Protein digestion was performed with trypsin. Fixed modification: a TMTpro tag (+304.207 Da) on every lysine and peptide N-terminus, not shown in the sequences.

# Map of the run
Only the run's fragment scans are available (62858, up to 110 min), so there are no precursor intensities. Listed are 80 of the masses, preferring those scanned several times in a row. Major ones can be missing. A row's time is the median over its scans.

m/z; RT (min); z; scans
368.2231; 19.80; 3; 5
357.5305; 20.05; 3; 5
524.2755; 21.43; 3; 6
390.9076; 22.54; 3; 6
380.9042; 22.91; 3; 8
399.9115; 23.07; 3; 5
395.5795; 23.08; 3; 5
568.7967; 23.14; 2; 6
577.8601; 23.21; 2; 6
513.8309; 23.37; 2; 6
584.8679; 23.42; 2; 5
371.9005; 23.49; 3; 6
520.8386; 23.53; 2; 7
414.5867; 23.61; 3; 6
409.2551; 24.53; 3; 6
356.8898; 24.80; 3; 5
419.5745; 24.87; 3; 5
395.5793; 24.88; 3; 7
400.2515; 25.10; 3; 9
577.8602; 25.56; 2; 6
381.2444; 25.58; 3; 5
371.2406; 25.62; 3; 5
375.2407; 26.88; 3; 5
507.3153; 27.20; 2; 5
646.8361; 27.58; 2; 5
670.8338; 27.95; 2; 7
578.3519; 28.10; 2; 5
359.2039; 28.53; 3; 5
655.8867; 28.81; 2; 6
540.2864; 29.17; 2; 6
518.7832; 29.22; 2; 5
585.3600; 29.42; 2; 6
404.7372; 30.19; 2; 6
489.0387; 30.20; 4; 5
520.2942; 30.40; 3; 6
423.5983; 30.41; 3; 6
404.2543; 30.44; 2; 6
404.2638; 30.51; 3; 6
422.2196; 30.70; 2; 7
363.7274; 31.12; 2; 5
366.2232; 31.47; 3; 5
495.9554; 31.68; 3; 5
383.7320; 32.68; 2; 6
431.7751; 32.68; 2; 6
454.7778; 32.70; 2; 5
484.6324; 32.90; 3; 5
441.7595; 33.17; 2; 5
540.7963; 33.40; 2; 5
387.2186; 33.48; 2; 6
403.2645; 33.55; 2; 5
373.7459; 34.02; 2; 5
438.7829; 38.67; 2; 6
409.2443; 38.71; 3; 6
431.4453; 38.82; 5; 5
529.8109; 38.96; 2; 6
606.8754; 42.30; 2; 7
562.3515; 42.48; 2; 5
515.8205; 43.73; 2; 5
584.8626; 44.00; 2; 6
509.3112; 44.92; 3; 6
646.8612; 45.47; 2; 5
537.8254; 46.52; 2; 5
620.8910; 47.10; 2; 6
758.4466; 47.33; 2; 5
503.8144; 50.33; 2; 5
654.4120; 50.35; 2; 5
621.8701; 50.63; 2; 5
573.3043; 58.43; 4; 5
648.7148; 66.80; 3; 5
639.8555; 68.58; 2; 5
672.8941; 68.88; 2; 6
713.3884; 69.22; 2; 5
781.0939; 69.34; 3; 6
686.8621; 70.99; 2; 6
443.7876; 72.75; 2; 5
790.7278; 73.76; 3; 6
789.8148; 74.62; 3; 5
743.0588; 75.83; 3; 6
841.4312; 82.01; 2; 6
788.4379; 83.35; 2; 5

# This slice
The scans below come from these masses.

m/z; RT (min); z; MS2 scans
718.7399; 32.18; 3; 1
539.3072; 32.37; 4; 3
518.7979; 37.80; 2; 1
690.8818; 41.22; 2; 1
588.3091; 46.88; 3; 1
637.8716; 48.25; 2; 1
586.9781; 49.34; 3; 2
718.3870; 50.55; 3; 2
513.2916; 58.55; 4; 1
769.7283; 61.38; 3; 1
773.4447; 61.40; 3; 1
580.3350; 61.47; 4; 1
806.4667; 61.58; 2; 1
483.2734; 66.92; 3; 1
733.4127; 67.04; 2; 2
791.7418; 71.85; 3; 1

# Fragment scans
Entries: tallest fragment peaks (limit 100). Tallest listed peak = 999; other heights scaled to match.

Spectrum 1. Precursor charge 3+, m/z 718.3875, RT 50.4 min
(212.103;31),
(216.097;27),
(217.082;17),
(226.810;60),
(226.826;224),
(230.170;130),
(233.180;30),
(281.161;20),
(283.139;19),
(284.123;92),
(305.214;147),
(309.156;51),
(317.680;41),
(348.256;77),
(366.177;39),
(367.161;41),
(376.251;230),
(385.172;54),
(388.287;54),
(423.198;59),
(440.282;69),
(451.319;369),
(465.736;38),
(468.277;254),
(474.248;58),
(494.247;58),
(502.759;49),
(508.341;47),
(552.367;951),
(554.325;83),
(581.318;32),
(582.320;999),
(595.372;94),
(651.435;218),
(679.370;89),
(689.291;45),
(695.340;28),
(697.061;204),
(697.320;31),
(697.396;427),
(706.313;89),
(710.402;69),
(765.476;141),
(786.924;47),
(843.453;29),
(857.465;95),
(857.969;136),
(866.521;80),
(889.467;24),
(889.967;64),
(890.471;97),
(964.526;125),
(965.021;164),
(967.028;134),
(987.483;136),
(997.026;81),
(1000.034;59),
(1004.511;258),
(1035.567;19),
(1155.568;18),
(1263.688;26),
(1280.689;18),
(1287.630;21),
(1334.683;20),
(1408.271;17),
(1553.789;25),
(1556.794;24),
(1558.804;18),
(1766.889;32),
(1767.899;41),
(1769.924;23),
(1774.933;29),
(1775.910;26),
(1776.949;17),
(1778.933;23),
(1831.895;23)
Explained peaks:
451.32,y(1)
552.37,y(2)
651.44,y(3)
765.48,y(4)
866.52,y(5)
1263.69,y(10)
843.45,y(14)++
468.28,b(1)
582.32,b(2)
679.37,b(3)
890.47,b(5)
1004.51,b(7)
1287.63,b(10)
964.53,y(6)-NH3
1035.57,y(7)-NH3
987.48,b(7)-NH3
1155.57,b(9)-NH3
440.28,a(1)
554.33,a(2)
212.10,int(NP)
216.10,int(TN)
217.08,int(DT)
283.14,int(GGPA)
284.12,int(PAD)
309.16,int(NPP)
366.18,int(PPNG)
385.17,int(PADT)
423.20,int(NPPN)
305.21,cleaved tag
Candidates, best first:
1. YNPPNGGPADTNVTK	very high, 99%

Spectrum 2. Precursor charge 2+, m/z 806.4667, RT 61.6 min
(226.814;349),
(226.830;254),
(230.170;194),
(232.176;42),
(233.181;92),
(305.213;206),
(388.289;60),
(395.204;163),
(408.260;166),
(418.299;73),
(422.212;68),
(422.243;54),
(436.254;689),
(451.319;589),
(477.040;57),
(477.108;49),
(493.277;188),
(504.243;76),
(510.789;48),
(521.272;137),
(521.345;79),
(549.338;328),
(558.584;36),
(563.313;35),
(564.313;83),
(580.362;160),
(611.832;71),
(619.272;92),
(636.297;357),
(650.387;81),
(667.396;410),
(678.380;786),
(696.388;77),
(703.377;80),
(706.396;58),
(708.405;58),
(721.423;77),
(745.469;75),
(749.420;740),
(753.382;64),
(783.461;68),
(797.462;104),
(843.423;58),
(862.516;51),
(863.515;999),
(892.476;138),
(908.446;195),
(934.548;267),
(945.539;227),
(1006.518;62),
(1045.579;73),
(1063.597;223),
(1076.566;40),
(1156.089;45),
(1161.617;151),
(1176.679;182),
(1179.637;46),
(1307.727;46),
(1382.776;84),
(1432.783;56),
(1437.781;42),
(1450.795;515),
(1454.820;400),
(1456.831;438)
Explained peaks:
451.32,y(1)
580.36,y(2)
667.40,y(3)
863.52,y(5)
934.55,y(6)
1063.60,y(7)
1176.68,y(8)
436.25,b(1)
549.34,b(2)
678.38,b(3)
749.42,b(4)
945.54,b(6)
1161.62,b(8)
1045.58,y(7)-H2O
408.26,a(1)
521.35,a(2)
650.39,a(3)
721.42,a(4)
797.46,prec-H2O++
305.21,cleaved tag
Candidates, best first:
1. MIEAPVSEK	very high, 99%

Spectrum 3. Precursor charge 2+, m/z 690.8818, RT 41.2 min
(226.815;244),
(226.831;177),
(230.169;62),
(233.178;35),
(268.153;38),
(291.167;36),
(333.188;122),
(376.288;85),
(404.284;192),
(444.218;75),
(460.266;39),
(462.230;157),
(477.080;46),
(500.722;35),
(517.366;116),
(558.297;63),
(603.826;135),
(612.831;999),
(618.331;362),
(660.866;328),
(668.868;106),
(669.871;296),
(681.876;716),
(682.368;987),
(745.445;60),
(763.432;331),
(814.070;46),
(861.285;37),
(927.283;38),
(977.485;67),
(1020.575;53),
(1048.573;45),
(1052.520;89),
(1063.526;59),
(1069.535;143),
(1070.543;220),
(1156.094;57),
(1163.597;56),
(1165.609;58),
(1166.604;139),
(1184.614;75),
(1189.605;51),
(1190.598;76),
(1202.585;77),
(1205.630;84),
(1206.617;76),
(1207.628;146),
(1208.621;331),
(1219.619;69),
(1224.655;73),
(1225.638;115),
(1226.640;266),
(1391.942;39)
Explained peaks:
333.19,y(3)
462.23,y(4)
618.33,y(5)
977.49,y(8)
404.28,b(1)
517.37,b(2)
763.43,b(4)
460.27,b(5)++
1048.57,b(6)
603.83,b(8)++
444.22,y(4)-H2O
376.29,a(1)
1020.58,a(6)
681.88,prec-H2O++
682.37,prec-NH3++
Candidates, best first:
1. VIMDRETGR	very high, 98%

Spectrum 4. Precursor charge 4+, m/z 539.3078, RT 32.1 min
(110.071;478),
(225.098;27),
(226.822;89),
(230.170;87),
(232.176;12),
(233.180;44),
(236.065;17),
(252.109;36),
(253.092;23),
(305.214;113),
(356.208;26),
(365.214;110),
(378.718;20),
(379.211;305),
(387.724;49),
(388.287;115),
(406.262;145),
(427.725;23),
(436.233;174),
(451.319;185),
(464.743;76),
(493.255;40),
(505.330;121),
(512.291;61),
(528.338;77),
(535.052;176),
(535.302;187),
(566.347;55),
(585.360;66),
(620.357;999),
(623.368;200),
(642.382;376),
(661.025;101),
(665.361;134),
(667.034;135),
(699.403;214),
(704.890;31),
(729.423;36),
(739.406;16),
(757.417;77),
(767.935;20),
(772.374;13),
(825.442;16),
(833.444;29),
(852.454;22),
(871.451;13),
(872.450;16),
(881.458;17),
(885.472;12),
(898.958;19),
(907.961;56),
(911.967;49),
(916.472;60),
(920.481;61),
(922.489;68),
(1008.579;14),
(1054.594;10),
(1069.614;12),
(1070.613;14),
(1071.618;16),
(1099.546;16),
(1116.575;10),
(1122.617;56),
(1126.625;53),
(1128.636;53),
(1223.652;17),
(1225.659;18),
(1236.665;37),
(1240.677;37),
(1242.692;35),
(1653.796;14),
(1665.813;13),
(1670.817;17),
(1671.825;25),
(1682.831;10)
Explained peaks:
451.32,y(1)
566.35,y(2)
623.37,y(3)
528.34,y(4)++
585.36,y(5)++
642.38,y(7)++
699.40,y(8)++
767.94,y(9)++
512.29,y(9)+++
825.44,y(10)++
406.26,b(1)
505.33,b(2)
620.36,b(3)
757.42,b(4)
379.21,b(4)++
871.45,b(5)
436.23,b(5)++
464.74,b(6)++
493.26,b(7)++
1099.55,b(8)
852.45,b(11)++
739.41,b(4)-H2O
729.42,a(4)
535.05,prec-NH3++++
225.10,int(DH-CO)
252.11,int(HN)
253.09,int(DH)
110.07,Imm-H
305.21,cleaved tag
535.30,prec-NH3++++ isotope
Candidates, best first:
1. TVDHNGGNKGDK	very high, 99%

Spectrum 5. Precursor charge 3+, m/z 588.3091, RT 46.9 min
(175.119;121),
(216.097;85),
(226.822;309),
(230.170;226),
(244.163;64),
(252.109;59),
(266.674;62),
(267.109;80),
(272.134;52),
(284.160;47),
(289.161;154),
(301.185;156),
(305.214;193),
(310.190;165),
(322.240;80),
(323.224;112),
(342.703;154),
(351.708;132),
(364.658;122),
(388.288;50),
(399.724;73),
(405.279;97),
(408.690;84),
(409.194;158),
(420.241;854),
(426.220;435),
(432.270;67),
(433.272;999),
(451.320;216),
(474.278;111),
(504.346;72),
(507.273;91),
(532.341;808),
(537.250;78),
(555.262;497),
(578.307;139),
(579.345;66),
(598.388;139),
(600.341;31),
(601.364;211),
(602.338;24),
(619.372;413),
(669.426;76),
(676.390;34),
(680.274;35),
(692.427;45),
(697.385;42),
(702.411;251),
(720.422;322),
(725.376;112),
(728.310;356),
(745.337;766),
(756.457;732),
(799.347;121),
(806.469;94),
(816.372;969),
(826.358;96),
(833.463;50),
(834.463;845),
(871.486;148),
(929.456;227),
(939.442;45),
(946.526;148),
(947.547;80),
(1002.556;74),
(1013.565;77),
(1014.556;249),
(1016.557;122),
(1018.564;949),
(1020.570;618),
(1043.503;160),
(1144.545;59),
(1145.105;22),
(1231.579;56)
Explained peaks:
175.12,y(1)
289.16,y(2)
426.22,y(3)
555.26,y(4)
745.34,y(5)
816.37,y(6)
408.69,y(6)++
929.46,y(7)
1043.50,y(8)
1144.55,y(9)
1231.58,y(10)
433.27,b(1)
532.34,b(2)
619.37,b(3)
720.42,b(4)
834.46,b(5)
947.55,b(6)
272.13,y(2)-NH3
409.19,y(3)-NH3
537.25,y(4)-H2O
728.31,y(5)-NH3
364.66,y(5)-NH3++
799.35,y(6)-NH3
601.36,b(3)-H2O
702.41,b(4)-H2O
405.28,a(1)
504.35,a(2)
692.43,a(4)
806.47,a(5)
216.10,int(TN)
252.11,int(HN)
267.11,int(EH)
305.21,cleaved tag
Candidates, best first:
1. QVSTNLAW[+3.9949]EHNR	high, 90%

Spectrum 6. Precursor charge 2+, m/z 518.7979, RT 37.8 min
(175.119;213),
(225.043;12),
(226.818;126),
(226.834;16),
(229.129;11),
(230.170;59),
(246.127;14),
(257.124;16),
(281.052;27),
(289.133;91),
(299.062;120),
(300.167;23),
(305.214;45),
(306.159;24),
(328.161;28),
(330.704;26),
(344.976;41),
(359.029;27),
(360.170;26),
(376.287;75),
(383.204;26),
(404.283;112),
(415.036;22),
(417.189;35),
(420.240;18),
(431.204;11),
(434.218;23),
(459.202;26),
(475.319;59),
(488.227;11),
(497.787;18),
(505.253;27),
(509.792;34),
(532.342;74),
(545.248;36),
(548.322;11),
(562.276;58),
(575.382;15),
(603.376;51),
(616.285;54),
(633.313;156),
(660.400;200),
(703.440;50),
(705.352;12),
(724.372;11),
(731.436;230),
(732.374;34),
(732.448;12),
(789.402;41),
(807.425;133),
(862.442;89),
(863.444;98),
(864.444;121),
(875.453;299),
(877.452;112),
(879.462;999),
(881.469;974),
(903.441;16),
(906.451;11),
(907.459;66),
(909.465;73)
Explained peaks:
175.12,y(1)
306.16,y(2)
434.22,y(4)
505.25,y(5)
562.28,y(6)
633.31,y(7)
404.28,b(1)
475.32,b(2)
532.34,b(3)
603.38,b(4)
660.40,b(5)
731.44,b(6)
289.13,y(2)-NH3
360.17,y(3)-NH3
417.19,y(4)-NH3
488.23,y(5)-NH3
545.25,y(6)-NH3
616.29,y(7)-NH3
376.29,a(1)
575.38,a(4)
703.44,a(6)
509.79,prec-H2O++
257.12,int(AGAG)
305.21,cleaved tag
Candidates, best first:
1. VAGAGAMR	very high, 99%

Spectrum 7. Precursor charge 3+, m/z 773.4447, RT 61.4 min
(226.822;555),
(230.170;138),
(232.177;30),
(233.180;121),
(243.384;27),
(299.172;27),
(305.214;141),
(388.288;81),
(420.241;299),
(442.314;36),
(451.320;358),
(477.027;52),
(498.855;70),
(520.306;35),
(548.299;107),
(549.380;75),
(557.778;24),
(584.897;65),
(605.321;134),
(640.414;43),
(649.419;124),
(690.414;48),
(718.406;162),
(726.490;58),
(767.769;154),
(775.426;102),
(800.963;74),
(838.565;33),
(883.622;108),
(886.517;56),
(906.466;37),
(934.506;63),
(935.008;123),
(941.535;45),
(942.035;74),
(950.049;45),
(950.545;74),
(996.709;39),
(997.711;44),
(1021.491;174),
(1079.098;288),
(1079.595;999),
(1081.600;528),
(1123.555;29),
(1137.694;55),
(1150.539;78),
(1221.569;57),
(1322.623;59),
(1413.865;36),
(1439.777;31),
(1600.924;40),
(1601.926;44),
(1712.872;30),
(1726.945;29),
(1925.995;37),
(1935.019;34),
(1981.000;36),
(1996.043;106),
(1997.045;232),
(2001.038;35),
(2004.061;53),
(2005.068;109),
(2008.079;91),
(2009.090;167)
Explained peaks:
451.32,y(1)
883.62,y(2)
442.31,y(2)++
996.71,y(3)
498.86,y(3)++
549.38,y(4)++
584.90,y(5)++
649.42,y(6)++
1600.92,y(9)
800.96,y(9)++
950.05,y(12)++
420.24,b(1)
548.30,b(2)
605.32,b(3)
718.41,b(4)
775.43,b(5)
906.47,b(6)
1021.49,b(7)
1150.54,b(8)
1221.57,b(9)
1322.62,b(10)
934.51,b(12)++
640.41,y(6)-H2O++
941.54,y(12)-NH3++
520.31,a(2)
690.41,a(4)
767.77,prec-NH3+++
299.17,int(QGL)
305.21,cleaved tag
935.01,b(12)++ isotope
942.04,y(12)-NH3++ isotope
950.55,y(12)++ isotope
997.71,y(3) isotope
1601.93,y(9) isotope
Candidates, best first:
1. DQGLGMDEATLKK	very high, 99%

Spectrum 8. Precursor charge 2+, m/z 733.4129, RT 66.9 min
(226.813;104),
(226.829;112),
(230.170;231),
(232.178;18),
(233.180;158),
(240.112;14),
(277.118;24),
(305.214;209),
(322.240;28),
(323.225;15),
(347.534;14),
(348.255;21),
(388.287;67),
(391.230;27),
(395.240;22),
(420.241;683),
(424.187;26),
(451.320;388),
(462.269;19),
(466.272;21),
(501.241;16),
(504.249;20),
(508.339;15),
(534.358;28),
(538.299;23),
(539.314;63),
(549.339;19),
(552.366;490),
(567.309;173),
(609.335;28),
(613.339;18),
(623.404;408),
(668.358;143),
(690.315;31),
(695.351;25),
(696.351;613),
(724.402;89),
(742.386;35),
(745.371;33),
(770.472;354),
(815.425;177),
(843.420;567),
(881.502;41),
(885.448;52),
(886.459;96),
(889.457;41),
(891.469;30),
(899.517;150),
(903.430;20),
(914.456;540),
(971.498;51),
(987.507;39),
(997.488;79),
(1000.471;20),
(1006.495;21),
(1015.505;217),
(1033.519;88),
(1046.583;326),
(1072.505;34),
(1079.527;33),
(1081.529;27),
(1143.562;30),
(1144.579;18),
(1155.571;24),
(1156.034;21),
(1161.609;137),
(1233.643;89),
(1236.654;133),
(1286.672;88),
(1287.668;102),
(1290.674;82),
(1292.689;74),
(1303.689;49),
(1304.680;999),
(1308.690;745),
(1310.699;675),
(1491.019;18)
Explained peaks:
451.32,y(1)
552.37,y(2)
623.40,y(3)
770.47,y(4)
899.52,y(5)
1046.58,y(6)
420.24,b(1)
567.31,b(2)
696.35,b(3)
843.42,b(4)
914.46,b(5)
1015.51,b(6)
534.36,y(2)-H2O
881.50,y(5)-H2O
997.49,b(6)-H2O
539.31,a(2)
668.36,a(3)
815.43,a(4)
886.46,a(5)
987.51,a(6)
724.40,prec-H2O++
277.12,int(FE)
424.19,int(FEF)
305.21,cleaved tag
Candidates, best first:
1. DFEFATK	very high, 99%

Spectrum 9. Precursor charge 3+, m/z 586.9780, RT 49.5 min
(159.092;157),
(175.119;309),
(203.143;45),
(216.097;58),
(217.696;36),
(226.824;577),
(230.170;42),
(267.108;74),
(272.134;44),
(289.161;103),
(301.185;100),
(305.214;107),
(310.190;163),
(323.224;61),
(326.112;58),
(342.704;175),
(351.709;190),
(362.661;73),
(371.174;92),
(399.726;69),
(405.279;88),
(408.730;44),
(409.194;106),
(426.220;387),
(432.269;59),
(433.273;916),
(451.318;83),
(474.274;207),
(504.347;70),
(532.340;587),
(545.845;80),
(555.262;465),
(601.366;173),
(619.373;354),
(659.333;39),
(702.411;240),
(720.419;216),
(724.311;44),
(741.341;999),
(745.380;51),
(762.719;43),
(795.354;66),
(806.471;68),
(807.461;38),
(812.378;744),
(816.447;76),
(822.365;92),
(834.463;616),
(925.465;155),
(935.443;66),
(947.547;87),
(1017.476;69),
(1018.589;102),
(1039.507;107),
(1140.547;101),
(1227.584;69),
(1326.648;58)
Against scan 5, the neutral mass is about 3.99 Da lighter. Recurring here: that scan's b(3), b(4), b(5), b(6), y(1), y(2), y(3) and y(4). Moved by the same mass: that scan's y(5) to 741.34, y(6) to 812.38, y(7) to 925.47, y(8) to 1039.51, y(9) to 1140.55.
Explained peaks:
175.12,y(1)
289.16,y(2)
426.22,y(3)
555.26,y(4)
741.34,y(5)
371.17,y(5)++
812.38,y(6)
925.47,y(7)
1039.51,y(8)
1140.55,y(9)
1227.58,y(10)
1326.65,y(11)
433.27,b(1)
532.34,b(2)
619.37,b(3)
720.42,b(4)
834.46,b(5)
947.55,b(6)
1018.59,b(7)
272.13,y(2)-NH3
409.19,y(3)-NH3
724.31,y(5)-NH3
362.66,y(5)-NH3++
795.35,y(6)-NH3
601.37,b(3)-H2O
702.41,b(4)-H2O
816.45,b(5)-H2O
405.28,a(1)
504.35,a(2)
806.47,a(5)
216.10,int(TN)
267.11,int(EH)
159.09,Imm-W
305.21,cleaved tag
Candidates, best first:
1. QVSTNLAWEHNR	very high, 99%

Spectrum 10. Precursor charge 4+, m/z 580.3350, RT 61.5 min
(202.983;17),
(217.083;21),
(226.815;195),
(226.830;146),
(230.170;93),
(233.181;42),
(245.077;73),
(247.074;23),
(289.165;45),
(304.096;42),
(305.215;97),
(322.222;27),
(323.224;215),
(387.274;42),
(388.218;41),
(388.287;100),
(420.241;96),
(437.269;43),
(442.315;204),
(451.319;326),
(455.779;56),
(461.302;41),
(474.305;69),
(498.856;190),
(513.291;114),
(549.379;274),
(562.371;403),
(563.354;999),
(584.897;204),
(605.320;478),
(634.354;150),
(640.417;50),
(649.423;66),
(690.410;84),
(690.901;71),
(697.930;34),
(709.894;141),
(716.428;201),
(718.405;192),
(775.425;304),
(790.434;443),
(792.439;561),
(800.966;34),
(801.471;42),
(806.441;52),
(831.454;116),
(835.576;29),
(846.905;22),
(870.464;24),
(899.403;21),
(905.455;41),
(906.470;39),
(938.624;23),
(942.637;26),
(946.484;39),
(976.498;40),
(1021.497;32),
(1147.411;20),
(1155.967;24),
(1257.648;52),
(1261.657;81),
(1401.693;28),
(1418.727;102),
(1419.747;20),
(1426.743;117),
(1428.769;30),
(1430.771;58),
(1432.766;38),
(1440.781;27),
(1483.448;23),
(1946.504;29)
The same neutral mass as scan 7, at another charge and at about the same time. Recurring here: scan 7's b(7), y(1), y(2)++, y(3)++, y(4)++, y(5)++, y(6)++ and y(9)++.
Explained peaks:
451.32,y(1)
442.32,y(2)++
498.86,y(3)++
549.38,y(4)++
584.90,y(5)++
649.42,y(6)++
800.97,y(9)++
420.24,b(1)
605.32,b(3)
718.41,b(4)
775.43,b(5)
906.47,b(6)
1021.50,b(7)
640.42,y(6)-H2O++
697.93,y(7)-H2O++
690.41,a(4)
304.10,int(GMD)
305.22,cleaved tag
801.47,y(9)++ isotope
Candidates, best first:
1. DQGLGMDEATLKK	very high, 99%

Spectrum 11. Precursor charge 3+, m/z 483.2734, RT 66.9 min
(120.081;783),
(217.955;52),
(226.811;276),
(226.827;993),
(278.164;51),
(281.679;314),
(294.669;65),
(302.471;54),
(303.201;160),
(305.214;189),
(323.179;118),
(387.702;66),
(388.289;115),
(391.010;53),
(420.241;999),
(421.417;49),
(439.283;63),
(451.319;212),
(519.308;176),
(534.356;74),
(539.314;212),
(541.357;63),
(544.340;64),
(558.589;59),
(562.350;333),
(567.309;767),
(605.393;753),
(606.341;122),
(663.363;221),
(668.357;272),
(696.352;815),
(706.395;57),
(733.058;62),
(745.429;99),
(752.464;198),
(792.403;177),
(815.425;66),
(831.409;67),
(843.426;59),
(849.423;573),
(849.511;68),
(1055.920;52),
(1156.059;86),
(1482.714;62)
Compared with scan 8, the neutral mass is about 18.01 Da lighter. Recurring here: scan 8's b(1), b(2), b(3), b(4) and y(1). Moved by the same mass: scan 8's y(2) to 534.36, y(3) to 605.39, y(4) to 752.46.
Explained peaks:
451.32,y(1)
534.36,y(2)
605.39,y(3)
303.20,y(3)++
752.46,y(4)
420.24,b(1)
567.31,b(2)
696.35,b(3)
843.43,b(4)
539.31,a(2)
668.36,a(3)
815.43,a(4)
120.08,Imm-F
305.21,cleaved tag
Candidates, best first:
1. DFEFAT[-18.0106]K	high, 90%

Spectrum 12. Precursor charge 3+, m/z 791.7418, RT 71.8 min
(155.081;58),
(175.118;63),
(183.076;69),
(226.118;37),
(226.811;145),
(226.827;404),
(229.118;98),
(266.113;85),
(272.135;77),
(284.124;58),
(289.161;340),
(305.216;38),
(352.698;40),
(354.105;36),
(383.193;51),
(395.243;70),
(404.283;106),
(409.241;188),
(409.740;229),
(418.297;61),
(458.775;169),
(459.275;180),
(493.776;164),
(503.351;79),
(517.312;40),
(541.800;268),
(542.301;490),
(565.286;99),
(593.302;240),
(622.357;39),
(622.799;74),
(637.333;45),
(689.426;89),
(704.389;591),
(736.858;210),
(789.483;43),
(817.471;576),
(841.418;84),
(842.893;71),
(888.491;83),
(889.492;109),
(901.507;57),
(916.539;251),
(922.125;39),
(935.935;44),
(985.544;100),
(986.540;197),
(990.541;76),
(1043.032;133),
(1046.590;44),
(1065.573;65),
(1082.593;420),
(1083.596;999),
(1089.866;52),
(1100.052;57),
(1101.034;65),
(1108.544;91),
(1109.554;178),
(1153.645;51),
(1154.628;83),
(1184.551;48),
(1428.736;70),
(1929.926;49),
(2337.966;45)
Explained peaks:
175.12,y(1)
289.16,y(2)
565.29,y(9)++
622.80,y(10)++
736.86,y(12)++
842.89,y(14)++
935.94,y(15)++
404.28,b(1)
503.35,b(2)
689.43,b(3)
901.51,b(5)
1043.03,b(15)++
1100.05,b(16)++
272.14,y(2)-NH3
305.22,cleaved tag
Candidates, best first:
1. VVWPDLDDAQRQELDNR	very high, 99%
Probably mixed in: IDGNLVEATAPPAGTAAAIASR, charge 3, m/z 790.77; its peaks: b(4) 704.39, b(5) 817.47, y(10) 888.49, b(6) 916.54, y(11) 985.54, y(12) 1082.59

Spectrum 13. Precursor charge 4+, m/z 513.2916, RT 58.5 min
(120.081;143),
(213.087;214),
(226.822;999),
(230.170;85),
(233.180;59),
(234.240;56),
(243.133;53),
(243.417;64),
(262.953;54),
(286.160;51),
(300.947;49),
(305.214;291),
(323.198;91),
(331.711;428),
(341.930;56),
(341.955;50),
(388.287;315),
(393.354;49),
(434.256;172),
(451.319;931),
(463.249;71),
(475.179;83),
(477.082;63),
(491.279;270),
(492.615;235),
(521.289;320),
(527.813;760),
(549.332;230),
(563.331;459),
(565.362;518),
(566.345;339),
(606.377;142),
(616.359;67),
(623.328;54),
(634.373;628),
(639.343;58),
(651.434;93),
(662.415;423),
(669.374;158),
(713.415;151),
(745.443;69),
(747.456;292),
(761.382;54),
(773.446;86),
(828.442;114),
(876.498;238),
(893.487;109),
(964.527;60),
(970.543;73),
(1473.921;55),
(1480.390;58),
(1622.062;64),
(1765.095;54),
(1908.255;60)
Explained peaks:
451.32,y(1)
566.35,y(2)
713.42,y(3)
828.44,y(4)
463.25,y(5)++
434.26,b(1)
491.28,b(2)
527.81,b(4)++
563.33,b(5)++
669.37,b(7)++
475.18,int(PDFD)
120.08,Imm-F
305.21,cleaved tag
Candidates, best first:
1. EGMKAPDFDK	very high, 99%

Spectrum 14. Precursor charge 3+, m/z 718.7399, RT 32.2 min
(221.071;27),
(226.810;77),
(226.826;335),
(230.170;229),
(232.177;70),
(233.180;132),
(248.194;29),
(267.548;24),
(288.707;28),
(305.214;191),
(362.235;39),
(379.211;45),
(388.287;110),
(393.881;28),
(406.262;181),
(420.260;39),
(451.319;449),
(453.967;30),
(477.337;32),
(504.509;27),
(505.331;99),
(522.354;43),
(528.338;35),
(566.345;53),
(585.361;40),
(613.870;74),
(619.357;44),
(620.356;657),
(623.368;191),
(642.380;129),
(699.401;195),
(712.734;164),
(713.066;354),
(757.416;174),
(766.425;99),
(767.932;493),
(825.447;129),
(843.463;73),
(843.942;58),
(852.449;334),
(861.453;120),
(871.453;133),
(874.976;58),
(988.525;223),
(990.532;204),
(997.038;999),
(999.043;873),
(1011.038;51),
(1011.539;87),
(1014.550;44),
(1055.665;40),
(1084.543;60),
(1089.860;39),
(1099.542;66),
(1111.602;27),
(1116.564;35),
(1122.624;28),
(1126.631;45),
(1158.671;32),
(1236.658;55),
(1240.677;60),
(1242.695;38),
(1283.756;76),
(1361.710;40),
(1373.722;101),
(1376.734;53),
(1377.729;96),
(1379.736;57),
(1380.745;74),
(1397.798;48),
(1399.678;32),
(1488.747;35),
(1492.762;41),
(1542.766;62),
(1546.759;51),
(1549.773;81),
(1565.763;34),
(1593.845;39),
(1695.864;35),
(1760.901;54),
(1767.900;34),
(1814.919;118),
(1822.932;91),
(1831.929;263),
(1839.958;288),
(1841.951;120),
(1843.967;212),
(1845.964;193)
Same neutral mass as scan 4, in a different charge state and at about the same time. Shared peaks include that scan's y(2), y(3), y(4)++, y(5)++, y(7)++, y(8)++, y(9)++ and y(10)++.
Explained peaks:
451.32,y(1)
566.35,y(2)
623.37,y(3)
1055.67,y(4)
528.34,y(4)++
585.36,y(5)++
613.87,y(6)++
1283.76,y(7)
642.38,y(7)++
1397.80,y(8)
699.40,y(8)++
767.93,y(9)++
825.45,y(10)++
874.98,y(11)++
406.26,b(1)
505.33,b(2)
620.36,b(3)
757.42,b(4)
379.21,b(4)++
871.45,b(5)
1099.54,b(8)
766.43,b(9)++
852.45,b(11)++
843.94,b(11)-NH3++
477.34,a(2)
843.46,a(5)
712.73,prec-H2O+++
713.07,prec-NH3+++
305.21,cleaved tag
Candidates, best first:
1. TVDHNGGNKGDK	very high, 99%

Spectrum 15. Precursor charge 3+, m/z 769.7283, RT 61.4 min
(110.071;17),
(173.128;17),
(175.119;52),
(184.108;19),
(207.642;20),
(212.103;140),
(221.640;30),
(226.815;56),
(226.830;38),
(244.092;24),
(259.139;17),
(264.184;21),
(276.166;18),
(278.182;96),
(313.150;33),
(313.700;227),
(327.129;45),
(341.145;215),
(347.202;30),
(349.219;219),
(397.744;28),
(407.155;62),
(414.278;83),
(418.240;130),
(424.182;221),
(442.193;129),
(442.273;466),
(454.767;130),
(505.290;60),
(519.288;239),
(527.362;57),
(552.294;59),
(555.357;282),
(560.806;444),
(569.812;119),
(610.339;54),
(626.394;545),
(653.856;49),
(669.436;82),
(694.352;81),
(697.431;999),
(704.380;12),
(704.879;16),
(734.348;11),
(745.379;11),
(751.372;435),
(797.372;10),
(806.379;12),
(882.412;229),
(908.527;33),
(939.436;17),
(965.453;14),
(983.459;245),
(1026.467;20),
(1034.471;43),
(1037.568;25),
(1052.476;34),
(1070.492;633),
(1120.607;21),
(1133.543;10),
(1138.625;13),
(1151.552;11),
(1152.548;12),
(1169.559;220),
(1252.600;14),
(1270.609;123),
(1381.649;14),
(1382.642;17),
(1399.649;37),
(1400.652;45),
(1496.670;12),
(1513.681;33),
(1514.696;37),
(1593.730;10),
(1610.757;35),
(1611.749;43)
Explained peaks:
175.12,y(1)
276.17,y(2)
347.20,y(3)
418.24,y(4)
694.35,y(6)
751.37,y(7)
882.41,y(8)
983.46,y(9)
1070.49,y(10)
1169.56,y(11)
1270.61,y(12)
1399.65,y(13)
1513.68,y(14)
1610.76,y(15)
442.27,b(1)
221.64,b(1)++
555.36,b(2)
278.18,b(2)++
626.39,b(3)
313.70,b(3)++
697.43,b(4)
349.22,b(4)++
397.74,b(5)++
908.53,b(6)
454.77,b(6)++
1037.57,b(7)
519.29,b(7)++
1138.63,b(8)
569.81,b(8)++
259.14,y(2)-NH3
734.35,y(7)-NH3
965.45,y(9)-H2O
1052.48,y(10)-H2O
1151.55,y(11)-H2O
1252.60,y(12)-H2O
1381.65,y(13)-H2O
1496.67,y(14)-NH3
1593.73,y(15)-NH3
1120.61,b(8)-H2O
560.81,b(8)-H2O++
610.34,b(9)-H2O++
653.86,b(10)-H2O++
704.38,b(11)-H2O++
704.88,b(11)-NH3++
414.28,a(1)
527.36,a(2)
669.44,a(4)
184.11,int(PN-CO)
212.10,int(PN)
244.09,int(NE)
341.15,int(PNE)
442.19,int(PNET)
110.07,Imm-H
1152.55,y(11)-H2O isotope
1382.64,y(13)-H2O isotope
1400.65,y(13) isotope
1514.70,y(14) isotope
1611.75,y(15) isotope
Candidates, best first:
1. HIAAPNETVSTMGFEAATR	very high, 99%

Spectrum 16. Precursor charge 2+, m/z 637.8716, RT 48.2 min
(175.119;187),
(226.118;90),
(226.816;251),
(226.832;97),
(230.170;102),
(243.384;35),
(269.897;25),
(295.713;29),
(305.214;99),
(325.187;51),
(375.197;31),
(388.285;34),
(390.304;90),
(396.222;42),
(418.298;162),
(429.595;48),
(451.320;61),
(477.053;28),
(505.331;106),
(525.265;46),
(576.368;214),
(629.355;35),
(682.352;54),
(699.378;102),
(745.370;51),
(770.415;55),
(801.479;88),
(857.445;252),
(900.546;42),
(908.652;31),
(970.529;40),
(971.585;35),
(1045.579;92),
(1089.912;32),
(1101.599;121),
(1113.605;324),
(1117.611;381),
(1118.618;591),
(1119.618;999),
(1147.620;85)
Explained peaks:
175.12,y(1)
375.20,y(3)
699.38,y(6)
770.42,y(7)
857.45,y(8)
418.30,b(1)
505.33,b(2)
576.37,b(3)
801.48,b(5)
900.55,b(6)
971.59,b(7)
682.35,y(6)-NH3
390.30,a(1)
629.36,prec-NH3++
325.19,int(PQV)
396.22,int(APQV)
525.27,int(PQVAE)
305.21,cleaved tag
Candidates, best first:
1. ISAPQVAER	low, 60%
2. LSAPQVAER	very low, 35%

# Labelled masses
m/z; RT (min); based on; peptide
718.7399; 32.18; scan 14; TVDHNGGNKGDK
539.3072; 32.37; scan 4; TVDHNGGNKGDK
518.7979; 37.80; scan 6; VAGAGAMR
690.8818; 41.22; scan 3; VIMDRETGR
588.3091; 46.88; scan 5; QVSTNLAW[+3.9949]EHNR
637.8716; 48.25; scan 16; ISAPQVAER (I or L uncertain)
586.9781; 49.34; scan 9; QVSTNLAWEHNR
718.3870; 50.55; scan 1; YNPPNGGPADTNVTK
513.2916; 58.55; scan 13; EGMKAPDFDK
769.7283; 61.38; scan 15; HIAAPNETVSTMGFEAATR
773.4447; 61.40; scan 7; DQGLGMDEATLKK
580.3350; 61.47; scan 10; DQGLGMDEATLKK
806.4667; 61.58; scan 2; MIEAPVSEK
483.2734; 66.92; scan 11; DFEFAT[-18.0106]K
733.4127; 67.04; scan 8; DFEFATK
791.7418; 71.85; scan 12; VVWPDLDDAQRQELDNR